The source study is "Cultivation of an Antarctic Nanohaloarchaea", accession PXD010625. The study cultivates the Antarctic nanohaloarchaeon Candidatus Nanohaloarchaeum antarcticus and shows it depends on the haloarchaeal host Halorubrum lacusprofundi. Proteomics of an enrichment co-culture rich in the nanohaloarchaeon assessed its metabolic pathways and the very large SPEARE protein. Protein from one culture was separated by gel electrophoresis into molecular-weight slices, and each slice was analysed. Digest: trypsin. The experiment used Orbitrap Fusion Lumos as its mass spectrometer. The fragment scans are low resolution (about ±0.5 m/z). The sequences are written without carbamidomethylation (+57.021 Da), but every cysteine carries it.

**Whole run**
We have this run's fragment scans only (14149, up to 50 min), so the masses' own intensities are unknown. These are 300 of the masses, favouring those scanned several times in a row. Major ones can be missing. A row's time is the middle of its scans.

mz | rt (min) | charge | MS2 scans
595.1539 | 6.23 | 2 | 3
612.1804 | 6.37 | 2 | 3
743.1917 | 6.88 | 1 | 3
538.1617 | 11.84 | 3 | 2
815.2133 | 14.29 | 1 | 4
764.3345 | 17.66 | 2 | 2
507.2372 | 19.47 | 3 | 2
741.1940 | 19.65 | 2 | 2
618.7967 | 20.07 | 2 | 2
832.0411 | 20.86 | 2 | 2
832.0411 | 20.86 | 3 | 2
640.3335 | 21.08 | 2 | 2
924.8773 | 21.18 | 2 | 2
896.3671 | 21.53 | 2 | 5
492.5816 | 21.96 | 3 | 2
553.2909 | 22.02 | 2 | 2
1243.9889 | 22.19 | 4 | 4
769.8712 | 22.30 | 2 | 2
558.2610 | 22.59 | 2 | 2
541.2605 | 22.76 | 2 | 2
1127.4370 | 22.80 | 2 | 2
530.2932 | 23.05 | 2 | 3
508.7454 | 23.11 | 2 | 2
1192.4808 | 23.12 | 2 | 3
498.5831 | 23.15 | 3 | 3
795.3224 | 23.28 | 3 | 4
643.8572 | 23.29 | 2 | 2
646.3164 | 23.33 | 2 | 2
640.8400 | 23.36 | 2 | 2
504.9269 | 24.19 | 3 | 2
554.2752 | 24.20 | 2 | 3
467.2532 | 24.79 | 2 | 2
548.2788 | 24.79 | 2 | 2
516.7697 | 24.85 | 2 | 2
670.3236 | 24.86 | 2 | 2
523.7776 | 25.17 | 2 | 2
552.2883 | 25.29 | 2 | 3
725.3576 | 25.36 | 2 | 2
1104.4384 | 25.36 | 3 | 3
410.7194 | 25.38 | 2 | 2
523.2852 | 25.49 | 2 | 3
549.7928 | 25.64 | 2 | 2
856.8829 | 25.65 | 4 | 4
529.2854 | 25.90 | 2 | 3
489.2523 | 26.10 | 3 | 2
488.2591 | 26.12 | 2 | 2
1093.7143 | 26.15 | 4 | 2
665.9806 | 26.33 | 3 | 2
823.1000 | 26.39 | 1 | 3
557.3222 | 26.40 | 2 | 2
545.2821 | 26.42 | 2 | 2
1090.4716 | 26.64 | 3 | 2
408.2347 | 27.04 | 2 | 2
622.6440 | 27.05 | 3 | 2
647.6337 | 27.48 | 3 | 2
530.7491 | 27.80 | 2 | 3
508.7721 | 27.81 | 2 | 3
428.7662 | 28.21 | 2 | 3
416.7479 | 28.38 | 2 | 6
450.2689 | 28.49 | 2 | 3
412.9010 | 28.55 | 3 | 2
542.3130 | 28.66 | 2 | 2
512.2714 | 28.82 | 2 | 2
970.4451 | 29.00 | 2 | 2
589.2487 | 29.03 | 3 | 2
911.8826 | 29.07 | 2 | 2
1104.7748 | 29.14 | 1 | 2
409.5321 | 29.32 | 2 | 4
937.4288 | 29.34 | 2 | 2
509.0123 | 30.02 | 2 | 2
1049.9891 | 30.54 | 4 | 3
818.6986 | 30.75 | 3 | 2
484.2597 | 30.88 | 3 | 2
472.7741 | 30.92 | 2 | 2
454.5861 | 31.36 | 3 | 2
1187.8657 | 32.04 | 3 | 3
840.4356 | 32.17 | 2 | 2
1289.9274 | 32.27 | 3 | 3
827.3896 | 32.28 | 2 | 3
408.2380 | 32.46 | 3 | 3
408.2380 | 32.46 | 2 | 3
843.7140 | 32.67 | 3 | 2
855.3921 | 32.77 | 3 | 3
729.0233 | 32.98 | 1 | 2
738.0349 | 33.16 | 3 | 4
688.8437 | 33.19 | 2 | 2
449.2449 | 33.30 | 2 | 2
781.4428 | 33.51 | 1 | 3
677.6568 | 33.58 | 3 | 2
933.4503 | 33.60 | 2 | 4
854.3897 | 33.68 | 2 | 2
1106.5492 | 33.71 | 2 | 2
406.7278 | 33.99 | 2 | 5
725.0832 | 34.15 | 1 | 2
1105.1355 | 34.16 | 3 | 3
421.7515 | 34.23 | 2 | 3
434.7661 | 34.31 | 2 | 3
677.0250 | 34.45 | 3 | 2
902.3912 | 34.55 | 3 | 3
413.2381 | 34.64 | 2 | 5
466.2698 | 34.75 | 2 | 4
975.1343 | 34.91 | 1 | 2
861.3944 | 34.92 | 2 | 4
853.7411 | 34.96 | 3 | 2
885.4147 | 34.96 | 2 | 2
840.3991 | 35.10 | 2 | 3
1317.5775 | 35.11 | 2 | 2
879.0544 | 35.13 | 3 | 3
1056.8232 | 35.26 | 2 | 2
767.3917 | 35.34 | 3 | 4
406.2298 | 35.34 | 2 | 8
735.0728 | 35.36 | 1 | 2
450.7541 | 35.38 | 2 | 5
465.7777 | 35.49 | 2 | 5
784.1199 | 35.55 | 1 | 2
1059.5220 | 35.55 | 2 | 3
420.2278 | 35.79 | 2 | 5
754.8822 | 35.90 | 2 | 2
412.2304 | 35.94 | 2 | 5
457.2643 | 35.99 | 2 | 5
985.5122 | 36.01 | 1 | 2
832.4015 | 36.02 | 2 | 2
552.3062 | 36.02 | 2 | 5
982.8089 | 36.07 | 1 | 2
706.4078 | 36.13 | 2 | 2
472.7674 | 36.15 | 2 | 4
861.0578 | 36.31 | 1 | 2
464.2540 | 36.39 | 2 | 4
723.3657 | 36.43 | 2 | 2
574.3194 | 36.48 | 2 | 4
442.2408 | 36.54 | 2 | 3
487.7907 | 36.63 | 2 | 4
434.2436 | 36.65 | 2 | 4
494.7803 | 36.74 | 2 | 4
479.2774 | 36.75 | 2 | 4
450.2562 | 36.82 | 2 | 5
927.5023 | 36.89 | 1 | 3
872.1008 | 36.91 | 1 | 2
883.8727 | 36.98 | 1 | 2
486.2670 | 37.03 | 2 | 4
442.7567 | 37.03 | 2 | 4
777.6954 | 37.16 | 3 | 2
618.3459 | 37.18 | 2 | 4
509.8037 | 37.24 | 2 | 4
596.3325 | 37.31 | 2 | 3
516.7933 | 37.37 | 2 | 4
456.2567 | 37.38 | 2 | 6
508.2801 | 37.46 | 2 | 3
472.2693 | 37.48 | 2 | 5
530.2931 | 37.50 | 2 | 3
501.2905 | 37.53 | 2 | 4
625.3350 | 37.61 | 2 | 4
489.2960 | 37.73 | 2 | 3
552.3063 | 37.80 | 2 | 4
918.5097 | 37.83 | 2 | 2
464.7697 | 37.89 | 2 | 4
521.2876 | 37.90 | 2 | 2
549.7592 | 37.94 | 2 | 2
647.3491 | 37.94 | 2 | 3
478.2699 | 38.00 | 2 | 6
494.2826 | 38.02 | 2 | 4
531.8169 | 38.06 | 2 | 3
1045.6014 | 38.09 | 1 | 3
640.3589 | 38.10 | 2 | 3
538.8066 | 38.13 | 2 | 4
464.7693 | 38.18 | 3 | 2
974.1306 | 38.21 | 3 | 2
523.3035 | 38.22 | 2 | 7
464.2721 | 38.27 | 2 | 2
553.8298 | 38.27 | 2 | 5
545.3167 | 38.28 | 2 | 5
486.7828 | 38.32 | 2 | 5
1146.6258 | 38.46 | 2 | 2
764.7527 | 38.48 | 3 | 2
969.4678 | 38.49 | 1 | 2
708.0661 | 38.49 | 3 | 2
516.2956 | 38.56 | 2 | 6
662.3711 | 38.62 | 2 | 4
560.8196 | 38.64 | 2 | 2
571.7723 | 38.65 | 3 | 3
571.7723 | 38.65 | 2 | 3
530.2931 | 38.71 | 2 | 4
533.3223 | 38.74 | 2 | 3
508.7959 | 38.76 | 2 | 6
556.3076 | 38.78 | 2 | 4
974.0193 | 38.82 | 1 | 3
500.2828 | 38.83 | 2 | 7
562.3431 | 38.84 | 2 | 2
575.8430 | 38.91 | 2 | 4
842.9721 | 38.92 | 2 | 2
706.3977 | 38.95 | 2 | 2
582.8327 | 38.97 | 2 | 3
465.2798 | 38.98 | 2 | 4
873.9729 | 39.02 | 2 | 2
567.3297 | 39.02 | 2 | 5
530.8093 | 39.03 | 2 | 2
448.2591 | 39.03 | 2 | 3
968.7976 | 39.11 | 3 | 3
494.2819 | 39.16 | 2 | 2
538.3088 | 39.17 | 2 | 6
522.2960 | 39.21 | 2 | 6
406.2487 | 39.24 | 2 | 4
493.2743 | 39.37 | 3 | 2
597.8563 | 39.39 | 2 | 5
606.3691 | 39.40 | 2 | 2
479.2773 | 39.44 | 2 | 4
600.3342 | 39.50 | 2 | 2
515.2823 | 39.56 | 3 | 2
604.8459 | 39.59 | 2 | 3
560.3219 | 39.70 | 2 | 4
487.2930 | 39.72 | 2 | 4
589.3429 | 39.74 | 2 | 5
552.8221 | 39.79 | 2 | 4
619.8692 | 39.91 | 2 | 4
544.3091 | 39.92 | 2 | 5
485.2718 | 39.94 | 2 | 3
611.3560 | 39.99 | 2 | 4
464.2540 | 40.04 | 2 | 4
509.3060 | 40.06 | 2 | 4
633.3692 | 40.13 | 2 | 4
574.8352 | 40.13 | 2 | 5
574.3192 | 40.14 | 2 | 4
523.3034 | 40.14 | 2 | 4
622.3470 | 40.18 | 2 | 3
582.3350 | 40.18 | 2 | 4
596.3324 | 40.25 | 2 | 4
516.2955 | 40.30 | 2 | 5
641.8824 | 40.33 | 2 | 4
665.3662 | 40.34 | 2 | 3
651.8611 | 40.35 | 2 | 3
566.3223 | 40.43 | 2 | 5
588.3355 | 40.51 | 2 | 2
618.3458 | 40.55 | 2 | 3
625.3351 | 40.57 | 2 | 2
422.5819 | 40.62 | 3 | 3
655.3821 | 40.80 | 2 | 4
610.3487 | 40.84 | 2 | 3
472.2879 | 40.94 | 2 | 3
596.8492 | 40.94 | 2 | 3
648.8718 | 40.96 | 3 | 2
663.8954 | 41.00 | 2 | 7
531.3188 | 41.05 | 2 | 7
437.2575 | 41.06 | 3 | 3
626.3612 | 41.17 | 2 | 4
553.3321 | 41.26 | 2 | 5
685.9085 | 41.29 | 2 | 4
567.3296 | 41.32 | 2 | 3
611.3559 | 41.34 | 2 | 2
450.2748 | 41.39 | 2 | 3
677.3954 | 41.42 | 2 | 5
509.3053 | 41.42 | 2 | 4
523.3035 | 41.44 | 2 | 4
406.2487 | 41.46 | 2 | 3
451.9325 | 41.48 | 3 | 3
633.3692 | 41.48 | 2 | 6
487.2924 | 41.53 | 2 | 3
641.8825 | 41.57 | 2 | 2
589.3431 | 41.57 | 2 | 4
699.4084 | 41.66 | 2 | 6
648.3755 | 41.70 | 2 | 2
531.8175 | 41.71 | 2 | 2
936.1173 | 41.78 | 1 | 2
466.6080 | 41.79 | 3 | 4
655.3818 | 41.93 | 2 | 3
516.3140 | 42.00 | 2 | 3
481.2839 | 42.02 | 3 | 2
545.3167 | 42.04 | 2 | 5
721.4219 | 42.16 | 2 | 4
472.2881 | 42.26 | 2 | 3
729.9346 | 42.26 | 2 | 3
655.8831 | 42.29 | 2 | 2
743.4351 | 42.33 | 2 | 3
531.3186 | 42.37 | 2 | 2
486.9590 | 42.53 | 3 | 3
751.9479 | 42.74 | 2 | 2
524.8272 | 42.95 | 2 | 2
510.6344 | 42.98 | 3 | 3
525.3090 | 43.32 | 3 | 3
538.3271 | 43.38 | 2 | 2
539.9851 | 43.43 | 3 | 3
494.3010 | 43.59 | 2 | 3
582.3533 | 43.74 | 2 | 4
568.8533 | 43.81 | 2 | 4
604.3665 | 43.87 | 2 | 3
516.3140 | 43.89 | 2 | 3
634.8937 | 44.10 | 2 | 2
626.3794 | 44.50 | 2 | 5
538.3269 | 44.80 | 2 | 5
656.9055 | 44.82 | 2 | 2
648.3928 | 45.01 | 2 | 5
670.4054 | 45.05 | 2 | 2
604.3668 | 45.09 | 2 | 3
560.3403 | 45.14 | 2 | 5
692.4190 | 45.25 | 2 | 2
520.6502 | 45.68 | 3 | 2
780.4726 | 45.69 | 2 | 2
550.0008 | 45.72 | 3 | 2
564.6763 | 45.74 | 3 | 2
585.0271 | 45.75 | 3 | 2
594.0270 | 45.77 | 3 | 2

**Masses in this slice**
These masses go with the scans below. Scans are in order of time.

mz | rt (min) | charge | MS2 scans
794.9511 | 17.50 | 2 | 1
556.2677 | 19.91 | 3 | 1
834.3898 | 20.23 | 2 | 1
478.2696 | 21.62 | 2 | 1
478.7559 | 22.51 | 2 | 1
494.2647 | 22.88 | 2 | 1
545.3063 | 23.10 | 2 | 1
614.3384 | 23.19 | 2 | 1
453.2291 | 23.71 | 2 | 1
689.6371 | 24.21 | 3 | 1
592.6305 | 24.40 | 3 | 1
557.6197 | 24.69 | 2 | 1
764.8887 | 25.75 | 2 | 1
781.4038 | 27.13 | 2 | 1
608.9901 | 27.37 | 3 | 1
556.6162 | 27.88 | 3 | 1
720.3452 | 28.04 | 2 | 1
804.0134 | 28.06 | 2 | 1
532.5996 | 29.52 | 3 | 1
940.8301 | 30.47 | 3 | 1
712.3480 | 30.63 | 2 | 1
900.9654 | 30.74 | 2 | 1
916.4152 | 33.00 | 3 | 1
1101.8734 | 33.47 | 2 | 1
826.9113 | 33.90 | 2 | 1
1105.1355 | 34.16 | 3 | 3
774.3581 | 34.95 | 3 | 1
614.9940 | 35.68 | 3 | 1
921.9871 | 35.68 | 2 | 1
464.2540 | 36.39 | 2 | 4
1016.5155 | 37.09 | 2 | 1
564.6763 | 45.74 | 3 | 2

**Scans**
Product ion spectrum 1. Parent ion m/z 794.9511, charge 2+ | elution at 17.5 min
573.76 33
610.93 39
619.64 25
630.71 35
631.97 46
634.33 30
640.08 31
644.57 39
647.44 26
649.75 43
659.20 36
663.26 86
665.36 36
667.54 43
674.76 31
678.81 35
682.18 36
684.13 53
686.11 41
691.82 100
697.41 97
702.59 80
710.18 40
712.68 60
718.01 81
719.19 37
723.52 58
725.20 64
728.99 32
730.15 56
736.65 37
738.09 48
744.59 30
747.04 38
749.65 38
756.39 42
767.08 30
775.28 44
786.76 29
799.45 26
Possible peptides: unknown

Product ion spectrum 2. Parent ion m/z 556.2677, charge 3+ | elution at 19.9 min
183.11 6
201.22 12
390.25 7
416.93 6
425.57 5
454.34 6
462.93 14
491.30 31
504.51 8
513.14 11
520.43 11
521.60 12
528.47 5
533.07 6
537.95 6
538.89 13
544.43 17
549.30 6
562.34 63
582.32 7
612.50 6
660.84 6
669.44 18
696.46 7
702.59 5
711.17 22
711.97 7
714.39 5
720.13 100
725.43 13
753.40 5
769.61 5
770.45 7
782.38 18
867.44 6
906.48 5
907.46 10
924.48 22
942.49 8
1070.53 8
Possible peptides:
1) EVTNRNGNGYATNTR - secure
Ions assigned:
a2+	201.22
y3+	390.25
b9-H2O++	462.93
y4+	491.30
b10-H2O++	544.43
y5+	562.34
b5-H2O+	582.32
y11++	612.50
y12++	669.44
y13-H2O++	711.17
b6+	714.39
y13++	720.13
y6+	725.43
b7-H2O+	753.40
y14++	769.61
y7+	782.38
b8-H2O+	867.44
b9-H2O+	924.48
b9+	942.49

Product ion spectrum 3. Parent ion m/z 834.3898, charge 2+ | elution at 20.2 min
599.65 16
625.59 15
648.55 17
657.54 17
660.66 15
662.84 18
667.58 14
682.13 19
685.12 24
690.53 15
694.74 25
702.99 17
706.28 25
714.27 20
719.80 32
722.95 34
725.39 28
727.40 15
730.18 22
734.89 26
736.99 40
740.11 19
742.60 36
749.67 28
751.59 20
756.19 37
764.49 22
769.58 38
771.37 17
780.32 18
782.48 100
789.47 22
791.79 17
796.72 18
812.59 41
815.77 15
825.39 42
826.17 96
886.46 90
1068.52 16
Possible peptides:
1) EVTNRNGN[Deamidated]GYATNTR - outside chance
Ions assigned:
b6+	714.27
y6+	725.39
b7+	771.37
y7+	782.48
prec-H2O++	825.39
b8+	886.46
y10+	1068.52

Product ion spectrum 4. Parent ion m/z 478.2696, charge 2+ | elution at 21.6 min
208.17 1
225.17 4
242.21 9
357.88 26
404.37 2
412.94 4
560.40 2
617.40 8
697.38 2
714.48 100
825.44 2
Possible peptides:
1) IQPGGVQTR - secure
Ions assigned:
b2-NH3+	225.17
b2+	242.21
y7++	357.88
y3+	404.37
y8-H2O++	412.94
y5+	560.40
y6+	617.40
y7-NH3+	697.38
y7+	714.48
y8-NH3+	825.44

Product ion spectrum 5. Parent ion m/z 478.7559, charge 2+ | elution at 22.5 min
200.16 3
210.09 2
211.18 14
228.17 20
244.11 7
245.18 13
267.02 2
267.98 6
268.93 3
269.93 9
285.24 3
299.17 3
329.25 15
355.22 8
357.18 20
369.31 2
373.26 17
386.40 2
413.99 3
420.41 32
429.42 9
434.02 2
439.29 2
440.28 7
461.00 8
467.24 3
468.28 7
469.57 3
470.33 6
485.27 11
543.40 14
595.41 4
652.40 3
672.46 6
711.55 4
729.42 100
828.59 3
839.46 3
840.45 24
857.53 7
Possible peptides:
1) VQGEGLKPE - secure
Ions assigned:
a2+	200.16
b2-H2O+	210.09
b2-NH3+	211.18
b2+	228.17
y2+	245.18
b3+	285.24
y3-H2O+	355.22
y3+	373.26
y8-H2O++	420.41
y8++	429.42
y4-H2O+	468.28
y5+	543.40
y6+	672.46
y7+	729.42
y8-H2O+	839.46
y8-NH3+	840.45
y8+	857.53

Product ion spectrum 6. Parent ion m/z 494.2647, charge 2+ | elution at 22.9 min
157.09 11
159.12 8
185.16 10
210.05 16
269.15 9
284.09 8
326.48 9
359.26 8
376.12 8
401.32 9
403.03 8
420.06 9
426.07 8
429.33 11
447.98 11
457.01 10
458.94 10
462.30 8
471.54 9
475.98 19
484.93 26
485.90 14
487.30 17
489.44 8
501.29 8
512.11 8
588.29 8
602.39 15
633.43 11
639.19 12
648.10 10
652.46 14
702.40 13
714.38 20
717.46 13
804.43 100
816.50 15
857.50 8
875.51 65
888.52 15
Possible peptides:
1) VGENSVVGAR - probable
Ions assigned:
b2+	157.09
b5+	487.30
y5+	501.29
y6+	588.29
y7+	702.40
y9+	888.52

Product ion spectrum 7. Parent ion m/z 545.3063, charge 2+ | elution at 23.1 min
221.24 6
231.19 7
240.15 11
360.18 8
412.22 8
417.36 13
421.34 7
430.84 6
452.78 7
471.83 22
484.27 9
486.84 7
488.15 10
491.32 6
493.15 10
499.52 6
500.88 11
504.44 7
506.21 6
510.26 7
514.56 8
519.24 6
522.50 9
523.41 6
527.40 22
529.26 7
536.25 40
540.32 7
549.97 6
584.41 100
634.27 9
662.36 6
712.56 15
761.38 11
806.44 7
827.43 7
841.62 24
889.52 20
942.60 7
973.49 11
Possible peptides:
1) FTEKPVVGGR - secure
Ions assigned:
a2+	221.24
b2-H2O+	231.19
b3-H2O+	360.18
y9++	471.83
b4-H2O+	488.15
b4+	506.21
prec-H2O++	536.25
y6+	584.41
y7+	712.56
y8+	841.62
y9+	942.60

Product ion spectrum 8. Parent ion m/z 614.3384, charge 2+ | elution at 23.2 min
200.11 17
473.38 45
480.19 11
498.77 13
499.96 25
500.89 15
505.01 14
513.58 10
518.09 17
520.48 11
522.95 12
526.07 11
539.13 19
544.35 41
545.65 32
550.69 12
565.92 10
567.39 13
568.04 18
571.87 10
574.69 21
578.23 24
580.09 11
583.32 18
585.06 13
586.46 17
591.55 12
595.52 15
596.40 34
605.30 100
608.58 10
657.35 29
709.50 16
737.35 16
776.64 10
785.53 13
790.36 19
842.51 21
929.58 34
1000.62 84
Possible peptides:
1) QVASGQIAPSAAK - secure
Ions assigned:
a2+ or y2-H2O+	200.11
y5+	473.38
y6+	544.35
prec-H2O++	605.30
y7+	657.35
b8-H2O+	737.35
y8+	785.53
y9+	842.51
y10+	929.58
y11+	1000.62

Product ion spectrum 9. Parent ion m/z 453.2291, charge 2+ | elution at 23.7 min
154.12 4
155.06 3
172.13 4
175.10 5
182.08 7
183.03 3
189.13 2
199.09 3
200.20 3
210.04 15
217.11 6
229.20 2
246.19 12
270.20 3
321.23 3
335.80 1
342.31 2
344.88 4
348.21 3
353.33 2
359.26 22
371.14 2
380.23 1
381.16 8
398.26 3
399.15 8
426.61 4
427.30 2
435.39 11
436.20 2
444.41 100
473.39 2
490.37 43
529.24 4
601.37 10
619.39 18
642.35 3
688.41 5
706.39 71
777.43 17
Possible peptides:
1) QASEMLAR - secure
Ions assigned:
a2+	172.13
y1+	175.10
b2-H2O+	182.08
y2+	246.19
b3-NH3+	270.20
y3+	359.26
b4-H2O+	398.26
b4-NH3+	399.15
prec-H2O++	444.41
y4+	490.37
b5-H2O+	529.24
y5-H2O+	601.37
y5+	619.39
b6-H2O+	642.35
y6-H2O+	688.41
y6+	706.39
y7+	777.43

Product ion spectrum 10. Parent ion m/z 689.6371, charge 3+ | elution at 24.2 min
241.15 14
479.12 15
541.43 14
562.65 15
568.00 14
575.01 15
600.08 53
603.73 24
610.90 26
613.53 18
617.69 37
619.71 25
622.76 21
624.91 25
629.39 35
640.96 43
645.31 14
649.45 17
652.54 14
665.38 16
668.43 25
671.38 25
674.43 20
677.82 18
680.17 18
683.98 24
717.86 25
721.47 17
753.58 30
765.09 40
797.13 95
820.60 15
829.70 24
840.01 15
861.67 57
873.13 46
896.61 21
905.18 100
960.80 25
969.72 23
Possible peptides:
1) [Acetyl]-SESESASHEM[Oxidation]REPYLEK - secure
Ions assigned:
b2-H2O+	241.15
y11+++	479.12
y8++	541.43
y15+++	603.73
b16+++ or y16-H2O+++	640.96
b11++	645.31
y5+	649.45
y10++	674.43
prec-H2O+++	683.98
y11++	717.86
y12++	753.58
y13++	797.13
b14++	840.01
y14++	861.67
b15++	896.61
y15++	905.18
y16++	969.72

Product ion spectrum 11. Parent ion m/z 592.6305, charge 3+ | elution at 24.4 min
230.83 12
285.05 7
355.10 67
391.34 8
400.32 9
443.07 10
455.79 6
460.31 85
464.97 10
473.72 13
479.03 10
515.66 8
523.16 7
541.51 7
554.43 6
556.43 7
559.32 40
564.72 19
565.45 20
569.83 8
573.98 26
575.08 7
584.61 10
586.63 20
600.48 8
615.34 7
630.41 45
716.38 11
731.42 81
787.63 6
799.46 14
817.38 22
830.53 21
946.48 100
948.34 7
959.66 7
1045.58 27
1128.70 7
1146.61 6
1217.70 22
Possible peptides:
1) VRDEDTTEVTAVPSTR - secure
Ions assigned:
y4++	230.83
y4+	460.31
b8-H2O++	464.97
b8++	473.72
b9++	523.16
y5+	559.32
b10-H2O++	564.72
b10++	573.98
prec-H2O+++	586.63
b11-H2O++	600.48
b5+	615.34
y6+	630.41
b6+	716.38
y7+	731.42
b7-H2O+	799.46
b7+	817.38
y8+	830.53
b8+	946.48
y9+	959.66
b9+	1045.58
b10-H2O+	1128.70
b10+	1146.61
b11+	1217.70

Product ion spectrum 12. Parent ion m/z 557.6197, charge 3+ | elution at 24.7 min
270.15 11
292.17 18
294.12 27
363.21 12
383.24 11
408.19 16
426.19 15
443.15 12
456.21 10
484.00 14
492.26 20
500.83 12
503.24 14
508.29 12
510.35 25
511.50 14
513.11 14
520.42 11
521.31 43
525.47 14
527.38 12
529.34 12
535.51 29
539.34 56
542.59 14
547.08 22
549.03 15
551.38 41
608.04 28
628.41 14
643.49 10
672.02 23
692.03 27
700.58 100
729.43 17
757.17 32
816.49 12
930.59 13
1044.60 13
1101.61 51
Possible peptides:
1) SAIGGAIGNNSTGSHSLK - probable
Ions assigned:
y12++	608.04
y6+	628.41
y13++	643.49
y14++	672.02
y15++	700.58
y7+	729.43
y16++	757.17
y8+	816.49
y9+	930.59
y10+	1044.60
y11+	1101.61

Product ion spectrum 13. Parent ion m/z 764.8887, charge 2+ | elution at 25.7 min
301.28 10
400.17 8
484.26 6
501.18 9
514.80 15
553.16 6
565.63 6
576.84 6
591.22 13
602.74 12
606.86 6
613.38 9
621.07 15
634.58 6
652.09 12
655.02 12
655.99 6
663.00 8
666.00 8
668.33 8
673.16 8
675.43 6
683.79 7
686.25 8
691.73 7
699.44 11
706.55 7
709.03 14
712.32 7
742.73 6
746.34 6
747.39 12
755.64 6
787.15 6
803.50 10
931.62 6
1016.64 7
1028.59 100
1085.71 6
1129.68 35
Possible peptides:
1) DANVTPQGANATLTR - secure
Ions assigned:
b3+	301.28
b4+	400.17
b5-NH3+	484.26
b5+	501.18
y10++	514.80
y13-H2O++	663.00
y6+	675.43
y7+	746.34
y8+	803.50
y9+	931.62
y10+	1028.59
y11+	1129.68

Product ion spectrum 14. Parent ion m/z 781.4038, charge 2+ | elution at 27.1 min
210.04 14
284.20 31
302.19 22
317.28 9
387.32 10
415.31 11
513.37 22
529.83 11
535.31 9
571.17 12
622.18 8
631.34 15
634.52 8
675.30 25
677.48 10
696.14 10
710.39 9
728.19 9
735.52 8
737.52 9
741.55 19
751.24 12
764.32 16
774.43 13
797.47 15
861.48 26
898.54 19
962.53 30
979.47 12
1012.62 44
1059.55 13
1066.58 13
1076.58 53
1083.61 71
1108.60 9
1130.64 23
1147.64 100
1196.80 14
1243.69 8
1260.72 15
Possible peptides:
1) TSLIANTSNM[Oxidation]PVAAR - secure
Ions assigned:
b3-H2O+	284.20
b3+	302.19
y3+	317.28
a4+	387.32
b4+	415.31
y5+	513.37
y10-H2O++	529.83
y7+	774.43
y8+	861.48
y9+	962.53
y10-NH3+	1059.55
y10+	1076.58
y11-NH3+	1130.64
y11+	1147.64
y12-NH3+	1243.69
y12+	1260.72

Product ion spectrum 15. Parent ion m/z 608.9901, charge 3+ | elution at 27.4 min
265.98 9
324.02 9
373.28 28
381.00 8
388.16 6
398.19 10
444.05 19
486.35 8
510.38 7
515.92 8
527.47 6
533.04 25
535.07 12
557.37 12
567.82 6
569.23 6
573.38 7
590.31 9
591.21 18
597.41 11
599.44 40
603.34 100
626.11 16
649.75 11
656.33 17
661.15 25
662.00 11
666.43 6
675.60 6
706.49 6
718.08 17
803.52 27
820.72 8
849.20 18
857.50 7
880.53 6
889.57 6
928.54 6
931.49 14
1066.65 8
Possible peptides:
1) QGNNIRLTADNAALPEK - secure
Ions assigned:
y3+	373.28
y4+	486.35
b5-NH3+	510.38
b5+	527.47
y5+	557.37
b11-H2O++	590.31
b11++	599.44
prec-H2O+++	603.34
b12-H2O++	626.11
y12++	649.75
b6-NH3+	666.43
y13++	706.49
b14-H2O++	718.08
y15++	820.72
y16++	849.20
y8+	857.50
b8-NH3+	880.53
y9+	928.54

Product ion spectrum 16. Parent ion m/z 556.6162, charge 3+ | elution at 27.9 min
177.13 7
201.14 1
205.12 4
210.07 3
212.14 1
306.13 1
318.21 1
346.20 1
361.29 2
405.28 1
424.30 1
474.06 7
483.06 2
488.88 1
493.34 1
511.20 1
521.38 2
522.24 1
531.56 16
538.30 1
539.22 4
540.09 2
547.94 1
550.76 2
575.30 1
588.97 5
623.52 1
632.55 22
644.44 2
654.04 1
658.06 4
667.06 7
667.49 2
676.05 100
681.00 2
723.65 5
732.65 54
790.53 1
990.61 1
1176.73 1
Possible peptides:
1) GFISSDDRTNTISVR - secure
Ions assigned:
a2+	177.13
b2+	205.12
y9++	531.56
prec-H2O+++	550.76
y11++	632.55
y12-H2O++	667.06
y12++	676.05
y13-H2O++	723.65
y13++	732.65

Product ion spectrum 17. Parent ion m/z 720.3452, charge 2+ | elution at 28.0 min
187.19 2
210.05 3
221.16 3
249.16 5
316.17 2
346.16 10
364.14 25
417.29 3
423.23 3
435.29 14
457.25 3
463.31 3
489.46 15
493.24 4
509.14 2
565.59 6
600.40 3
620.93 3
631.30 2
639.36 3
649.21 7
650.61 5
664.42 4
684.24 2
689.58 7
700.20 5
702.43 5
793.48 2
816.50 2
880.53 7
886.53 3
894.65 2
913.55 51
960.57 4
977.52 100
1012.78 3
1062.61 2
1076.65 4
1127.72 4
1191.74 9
Possible peptides:
1) FTDVPSEQLM[Oxidation]TR - secure
Ions assigned:
a2+	221.16
b2+	249.16
b3-H2O+	346.16
b3+	364.14
y3+	423.23
a4+	435.29
b4+	463.31
y8++	489.46
y5+	664.42
y6+	793.48
y7+	880.53
b8-H2O+	886.53
y8-NH3+	960.57
y8+	977.52
y9+	1076.65
y10+	1191.74

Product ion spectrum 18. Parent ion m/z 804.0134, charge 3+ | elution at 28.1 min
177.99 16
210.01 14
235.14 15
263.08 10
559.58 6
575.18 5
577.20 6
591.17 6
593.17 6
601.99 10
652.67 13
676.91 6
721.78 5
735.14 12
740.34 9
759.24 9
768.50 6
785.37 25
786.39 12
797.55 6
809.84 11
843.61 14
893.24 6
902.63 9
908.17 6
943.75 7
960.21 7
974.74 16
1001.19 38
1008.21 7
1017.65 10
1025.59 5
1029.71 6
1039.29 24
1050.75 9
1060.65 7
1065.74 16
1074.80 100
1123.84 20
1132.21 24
Possible peptides:
1) YVNDDADGERREIGELDEADE - probable
Ions assigned:
a2+	235.14
y2+ or b2+	263.08
y16+++	601.99
y14++	809.84
y16++	902.63
b16-H2O++	908.17
y17++	960.21
b17++	974.74
y18++	1017.65
b18++	1039.29
b19-H2O++ or y19-H2O++	1065.74
b19++ or y19++	1074.80
b20++	1132.21

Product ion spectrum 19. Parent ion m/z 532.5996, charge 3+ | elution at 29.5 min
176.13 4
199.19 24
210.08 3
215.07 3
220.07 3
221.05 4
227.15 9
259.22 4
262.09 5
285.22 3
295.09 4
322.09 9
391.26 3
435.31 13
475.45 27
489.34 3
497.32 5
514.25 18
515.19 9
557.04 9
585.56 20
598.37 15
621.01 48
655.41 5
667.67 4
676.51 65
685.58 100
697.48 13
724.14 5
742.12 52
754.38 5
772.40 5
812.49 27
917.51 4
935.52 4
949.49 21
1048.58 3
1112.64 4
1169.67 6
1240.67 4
Possible peptides:
1) LLEAGYHDVYPYR - secure
Ions assigned:
a2+	199.19
b2+	227.15
y3+	435.31
y7++	475.45
y8++	557.04
y9++	585.56
y4+	598.37
y10++	621.01
y11-H2O++	676.51
y11++	685.58
y5+	697.48
y12++	742.12
y6+	812.49
y7+	949.49
y8+	1112.64
y9+	1169.67
y10+	1240.67

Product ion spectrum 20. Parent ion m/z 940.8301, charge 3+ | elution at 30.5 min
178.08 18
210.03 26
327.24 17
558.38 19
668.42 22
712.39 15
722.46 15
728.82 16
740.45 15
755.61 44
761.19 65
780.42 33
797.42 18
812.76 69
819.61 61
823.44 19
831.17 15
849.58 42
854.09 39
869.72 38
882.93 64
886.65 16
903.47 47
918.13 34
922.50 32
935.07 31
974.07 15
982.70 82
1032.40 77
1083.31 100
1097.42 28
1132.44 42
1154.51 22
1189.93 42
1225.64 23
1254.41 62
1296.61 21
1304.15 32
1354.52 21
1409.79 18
Possible peptides:
1) ITVEDVTVEKADGEEVPRPIPASNVR - probable
Ions assigned:
b5+	558.38
y20+++	722.46
b7-H2O+	740.45
y14++	761.19
y16++	854.09
y24+++	869.72
b25+++	882.93
y25+++	903.47
y17++	918.13
prec-H2O+++	935.07
y18++	982.70
y19++	1032.40
y21++	1132.44
y22++	1189.93
y23++	1254.41
y24++	1304.15
y25++	1354.52

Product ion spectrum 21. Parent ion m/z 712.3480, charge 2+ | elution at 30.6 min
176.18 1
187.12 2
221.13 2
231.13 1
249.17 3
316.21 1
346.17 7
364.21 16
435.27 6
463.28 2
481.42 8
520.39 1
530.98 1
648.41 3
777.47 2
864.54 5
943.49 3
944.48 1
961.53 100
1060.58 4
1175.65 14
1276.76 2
Relative to scan 17, the neutral mass is about 15.99 Da lighter. Recurring here: scan 17's b2+, b3+ and b4+. Shifted by that mass, divided by the ion's charge: scan 17's y5+ to 648.41, y6+ to 777.47, y7+ to 864.54, y8+ to 961.53, y8++ to 481.42.
Possible peptides:
1) FTDVPSEQLMTR - secure
Ions assigned:
a2+	221.13
b2-H2O+	231.13
b2+	249.17
b3-H2O+	346.17
b3+	364.21
a4+	435.27
b4+	463.28
y8++	481.42
y4+	520.39
y5+	648.41
y6+	777.47
y7+	864.54
y8-H2O+	943.49
y8+	961.53
y9+	1060.58
y10+	1175.65
y11+	1276.76

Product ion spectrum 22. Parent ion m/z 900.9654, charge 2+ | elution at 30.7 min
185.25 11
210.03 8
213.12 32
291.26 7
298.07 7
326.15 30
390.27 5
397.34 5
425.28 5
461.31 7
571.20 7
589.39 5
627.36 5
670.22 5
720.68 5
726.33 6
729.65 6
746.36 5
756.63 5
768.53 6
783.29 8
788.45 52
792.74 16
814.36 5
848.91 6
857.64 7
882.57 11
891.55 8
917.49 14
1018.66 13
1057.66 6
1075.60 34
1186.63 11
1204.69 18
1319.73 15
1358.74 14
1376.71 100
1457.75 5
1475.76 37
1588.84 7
Possible peptides:
1) VLLVGDEGTEPTEAVGSK - secure
Ions assigned:
a2+	185.25
b2+	213.12
y3+	291.26
b3+	326.15
y4+	390.27
a4+	397.34
b4+	425.28
y5+	461.31
b7+	726.33
y8+	788.45
y9+	917.49
y10+	1018.66
y11-H2O+	1057.66
y11+	1075.60
y12-H2O+	1186.63
y12+	1204.69
y13+	1319.73
y14-H2O+	1358.74
y14+	1376.71
y15-H2O+	1457.75
y15+	1475.76
y16+	1588.84

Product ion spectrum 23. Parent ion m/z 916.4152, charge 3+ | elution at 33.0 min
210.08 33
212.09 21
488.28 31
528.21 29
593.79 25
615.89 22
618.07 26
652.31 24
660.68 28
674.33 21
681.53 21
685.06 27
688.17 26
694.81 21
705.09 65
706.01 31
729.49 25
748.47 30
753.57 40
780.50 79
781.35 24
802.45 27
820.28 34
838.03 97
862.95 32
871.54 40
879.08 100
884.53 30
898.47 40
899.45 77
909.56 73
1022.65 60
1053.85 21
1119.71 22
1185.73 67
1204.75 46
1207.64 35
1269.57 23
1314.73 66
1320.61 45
Possible peptides:
1) IPEGEDFTSDDNIEYLEYEGQRK - probable
Ions assigned:
y4+	488.28
b12++	660.68
y6+	780.50
y6+ iso1	781.35
y22+++	879.08
y7+	909.56
y8+	1022.65
y17++	1053.85
y9+	1185.73
y20++	1204.75
y10+	1314.73
b12+	1320.61

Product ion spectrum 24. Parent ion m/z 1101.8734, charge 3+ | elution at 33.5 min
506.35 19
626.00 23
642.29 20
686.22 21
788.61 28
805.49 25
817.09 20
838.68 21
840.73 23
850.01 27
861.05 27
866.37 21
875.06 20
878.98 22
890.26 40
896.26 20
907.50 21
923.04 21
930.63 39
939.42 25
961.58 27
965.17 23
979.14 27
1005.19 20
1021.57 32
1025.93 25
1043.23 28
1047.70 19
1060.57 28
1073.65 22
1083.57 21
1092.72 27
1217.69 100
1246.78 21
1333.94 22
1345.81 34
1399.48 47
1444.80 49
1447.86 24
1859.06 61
Possible peptides:
1) KFDDPTQEVSVVVPADKDDPVSESAEPVFR via the M+1 peak - probable
Ions assigned:
b4+	506.35
y14++	788.61
y7+	805.49
b8+	961.58
y9+	1021.57
b9+	1060.57
y11+	1217.69
b11+	1246.78
b12+	1345.81
y26++	1399.48
b13+	1444.80
y13+ or y27-H2O++	1447.86
y17+	1859.06

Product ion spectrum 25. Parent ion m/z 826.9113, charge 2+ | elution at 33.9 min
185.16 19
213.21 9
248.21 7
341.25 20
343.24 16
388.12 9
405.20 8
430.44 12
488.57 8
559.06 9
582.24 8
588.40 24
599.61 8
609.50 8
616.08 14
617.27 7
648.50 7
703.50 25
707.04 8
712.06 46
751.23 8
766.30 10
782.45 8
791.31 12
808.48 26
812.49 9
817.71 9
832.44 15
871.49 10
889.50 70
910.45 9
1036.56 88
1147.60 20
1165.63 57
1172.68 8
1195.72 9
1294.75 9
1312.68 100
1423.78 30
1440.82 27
Possible peptides:
1) IVQFEFGEDGTSPVK - secure
Ions assigned:
a2+	185.16
b2+	213.21
b3+	341.25
y3+	343.24
y4+	430.44
y6+	588.40
y7+	703.50
y13-H2O++	712.06
y8+	832.44
y9-H2O+	871.49
y9+	889.50
y10+	1036.56
y11-H2O+	1147.60
y11+	1165.63
y12-H2O+	1294.75
y12+	1312.68
y13-NH3+	1423.78
y13+	1440.82

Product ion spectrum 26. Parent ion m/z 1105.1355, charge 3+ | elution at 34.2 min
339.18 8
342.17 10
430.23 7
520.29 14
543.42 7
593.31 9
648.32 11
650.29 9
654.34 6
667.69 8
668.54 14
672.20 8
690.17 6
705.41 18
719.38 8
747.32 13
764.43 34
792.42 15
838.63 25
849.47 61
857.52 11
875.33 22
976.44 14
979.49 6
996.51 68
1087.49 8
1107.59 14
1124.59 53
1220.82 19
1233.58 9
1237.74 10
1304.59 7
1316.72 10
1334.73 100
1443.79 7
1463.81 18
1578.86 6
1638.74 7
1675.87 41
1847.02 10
Possible peptides: unknown

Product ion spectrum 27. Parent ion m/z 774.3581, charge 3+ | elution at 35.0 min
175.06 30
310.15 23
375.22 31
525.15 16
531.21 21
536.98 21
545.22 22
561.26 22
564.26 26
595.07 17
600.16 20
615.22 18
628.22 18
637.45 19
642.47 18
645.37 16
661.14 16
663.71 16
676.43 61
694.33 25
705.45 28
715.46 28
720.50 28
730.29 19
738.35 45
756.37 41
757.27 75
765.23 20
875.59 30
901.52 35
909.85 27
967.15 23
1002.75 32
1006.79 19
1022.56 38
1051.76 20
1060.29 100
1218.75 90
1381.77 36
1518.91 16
Possible peptides:
1) AMDADGELHYPVFAVNDTPMK - secure
Ions assigned:
a2+	175.06
y3+	375.22
b6+	561.26
y17+++	645.37
y6+	705.45
y8+	875.59
y16++	909.85
y17++	967.15
y18++	1002.75
y9+	1022.56
y19++	1060.29
y11+	1218.75
y12+	1381.77
y13+	1518.91

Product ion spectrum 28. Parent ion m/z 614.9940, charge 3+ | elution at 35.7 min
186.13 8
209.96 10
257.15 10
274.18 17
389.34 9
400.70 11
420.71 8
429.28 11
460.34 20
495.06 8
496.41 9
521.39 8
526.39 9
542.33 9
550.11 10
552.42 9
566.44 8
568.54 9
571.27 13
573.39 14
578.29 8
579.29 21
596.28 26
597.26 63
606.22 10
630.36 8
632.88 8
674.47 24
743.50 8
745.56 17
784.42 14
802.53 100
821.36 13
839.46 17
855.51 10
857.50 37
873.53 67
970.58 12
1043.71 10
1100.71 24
Possible peptides:
1) NAASTGGALGGLAGATLADVR - secure
Ions assigned:
b2+	186.13
b3+	257.15
y2+	274.18
y3+	389.34
b10++	400.70
b11++	429.28
y4+	460.34
b13++	521.39
b14++	550.11
y5+	573.39
b8+	630.36
y6+	674.47
b9+	743.50
y7+	745.56
y8+	802.53
b11-H2O+	839.46
y9-H2O+	855.51
b11+	857.50
y9+	873.53
b12+	970.58
y11+	1043.71
y12+	1100.71

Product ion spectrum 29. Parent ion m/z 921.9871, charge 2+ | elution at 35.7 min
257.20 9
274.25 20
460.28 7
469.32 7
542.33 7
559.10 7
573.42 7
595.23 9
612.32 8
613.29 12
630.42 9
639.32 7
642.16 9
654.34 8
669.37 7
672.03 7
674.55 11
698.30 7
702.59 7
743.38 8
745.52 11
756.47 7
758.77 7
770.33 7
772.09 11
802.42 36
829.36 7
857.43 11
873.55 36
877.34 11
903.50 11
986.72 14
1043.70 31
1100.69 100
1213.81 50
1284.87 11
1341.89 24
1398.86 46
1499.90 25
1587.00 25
The same neutral mass as scan 28, at another charge and at about the same time. The peaks in common include scan 28's y4+, y5+, y6+, y7+, y8+, y9+, y11+ and y12+.
Possible peptides:
1) NAASTGGALGGLAGATLADVR - secure
Ions assigned:
b3+	257.20
y2+	274.25
y4+	460.28
b7-NH3+	542.33
y5+	573.42
b8-H2O+	612.32
b8-NH3+	613.29
b8+	630.42
y6+	674.55
b9+	743.38
y7+	745.52
y8+	802.42
b11+	857.43
y9+	873.55
y10+	986.72
y11+	1043.70
y12+	1100.69
y13+	1213.81
y14+	1284.87
y15+	1341.89
y16+	1398.86
y17+	1499.90
y18+	1587.00

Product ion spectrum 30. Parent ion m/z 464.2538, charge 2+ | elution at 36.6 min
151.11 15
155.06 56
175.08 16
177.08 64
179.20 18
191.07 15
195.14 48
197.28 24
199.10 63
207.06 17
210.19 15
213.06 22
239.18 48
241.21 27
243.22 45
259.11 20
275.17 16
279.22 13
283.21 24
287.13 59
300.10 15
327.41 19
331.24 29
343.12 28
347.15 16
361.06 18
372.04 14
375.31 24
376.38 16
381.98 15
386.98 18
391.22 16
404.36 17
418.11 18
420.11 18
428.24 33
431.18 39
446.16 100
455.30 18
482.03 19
Possible peptides:
1) EEQLPRR - outside chance
Ions assigned:
y1+	175.08
b2-H2O+	241.21
b2+	259.11
y2+	331.24
b3+	386.98
y3+	428.24
prec-H2O++	455.30

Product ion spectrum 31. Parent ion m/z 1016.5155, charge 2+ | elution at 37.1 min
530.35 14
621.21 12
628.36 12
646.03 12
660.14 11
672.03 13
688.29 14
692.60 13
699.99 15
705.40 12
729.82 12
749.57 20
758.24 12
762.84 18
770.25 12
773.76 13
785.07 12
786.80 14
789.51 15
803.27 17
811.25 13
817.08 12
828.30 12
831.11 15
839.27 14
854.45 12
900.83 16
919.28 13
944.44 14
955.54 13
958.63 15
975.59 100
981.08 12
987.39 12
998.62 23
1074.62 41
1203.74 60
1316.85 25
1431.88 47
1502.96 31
Possible peptides:
1) TAEDLADIEVPEYAQVIR - probable
Ions assigned:
b5+	530.35
y6+	749.57
b9+ or y8-NH3+	958.63
y8+	975.59
y9+	1074.62
y10+	1203.74
y11+	1316.85
y12+	1431.88
y13+	1502.96

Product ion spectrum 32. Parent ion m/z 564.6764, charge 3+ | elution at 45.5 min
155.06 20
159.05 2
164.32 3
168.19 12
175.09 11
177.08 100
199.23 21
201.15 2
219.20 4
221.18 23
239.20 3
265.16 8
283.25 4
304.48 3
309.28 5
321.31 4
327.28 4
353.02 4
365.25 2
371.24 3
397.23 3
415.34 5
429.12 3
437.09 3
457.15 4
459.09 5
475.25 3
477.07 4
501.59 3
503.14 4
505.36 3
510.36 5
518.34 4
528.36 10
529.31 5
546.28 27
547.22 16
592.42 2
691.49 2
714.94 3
Possible peptides: no reliable match

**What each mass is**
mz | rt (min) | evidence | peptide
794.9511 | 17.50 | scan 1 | no label
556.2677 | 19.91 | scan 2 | EVTNRNGNGYATNTR
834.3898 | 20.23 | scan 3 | EVTNRNGN[Deamidated]GYATNTR (only a guess)
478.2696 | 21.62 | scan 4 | IQPGGVQTR
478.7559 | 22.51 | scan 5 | VQGEGLKPE
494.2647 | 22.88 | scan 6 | VGENSVVGAR
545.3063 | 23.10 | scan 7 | FTEKPVVGGR
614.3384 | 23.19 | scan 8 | QVASGQIAPSAAK
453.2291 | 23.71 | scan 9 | QASEMLAR
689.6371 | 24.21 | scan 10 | [Acetyl]-SESESASHEM[Oxidation]REPYLEK
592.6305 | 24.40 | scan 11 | VRDEDTTEVTAVPSTR
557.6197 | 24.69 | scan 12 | SAIGGAIGNNSTGSHSLK
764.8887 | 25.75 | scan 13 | DANVTPQGANATLTR
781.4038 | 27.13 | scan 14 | TSLIANTSNM[Oxidation]PVAAR
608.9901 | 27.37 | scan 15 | QGNNIRLTADNAALPEK
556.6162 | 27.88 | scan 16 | GFISSDDRTNTISVR
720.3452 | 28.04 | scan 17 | FTDVPSEQLM[Oxidation]TR
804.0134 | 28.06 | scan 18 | YVNDDADGERREIGELDEADE
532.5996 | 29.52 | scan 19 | LLEAGYHDVYPYR
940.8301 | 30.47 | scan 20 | ITVEDVTVEKADGEEVPRPIPASNVR
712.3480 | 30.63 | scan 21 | FTDVPSEQLMTR
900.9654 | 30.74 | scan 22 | VLLVGDEGTEPTEAVGSK
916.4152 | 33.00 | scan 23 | IPEGEDFTSDDNIEYLEYEGQRK
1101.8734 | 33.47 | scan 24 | KFDDPTQEVSVVVPADKDDPVSESAEPVFR via the M+1 peak
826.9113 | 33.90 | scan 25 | IVQFEFGEDGTSPVK
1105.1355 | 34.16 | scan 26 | no label
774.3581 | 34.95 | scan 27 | AMDADGELHYPVFAVNDTPMK
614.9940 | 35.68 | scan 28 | NAASTGGALGGLAGATLADVR
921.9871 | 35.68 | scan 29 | NAASTGGALGGLAGATLADVR
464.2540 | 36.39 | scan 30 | EEQLPRR (only a guess)
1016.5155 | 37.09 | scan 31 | TAEDLADIEVPEYAQVIR
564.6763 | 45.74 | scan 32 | likely a PEG-type polymer or detergent, one of a series 44.026 Da apart in neutral mass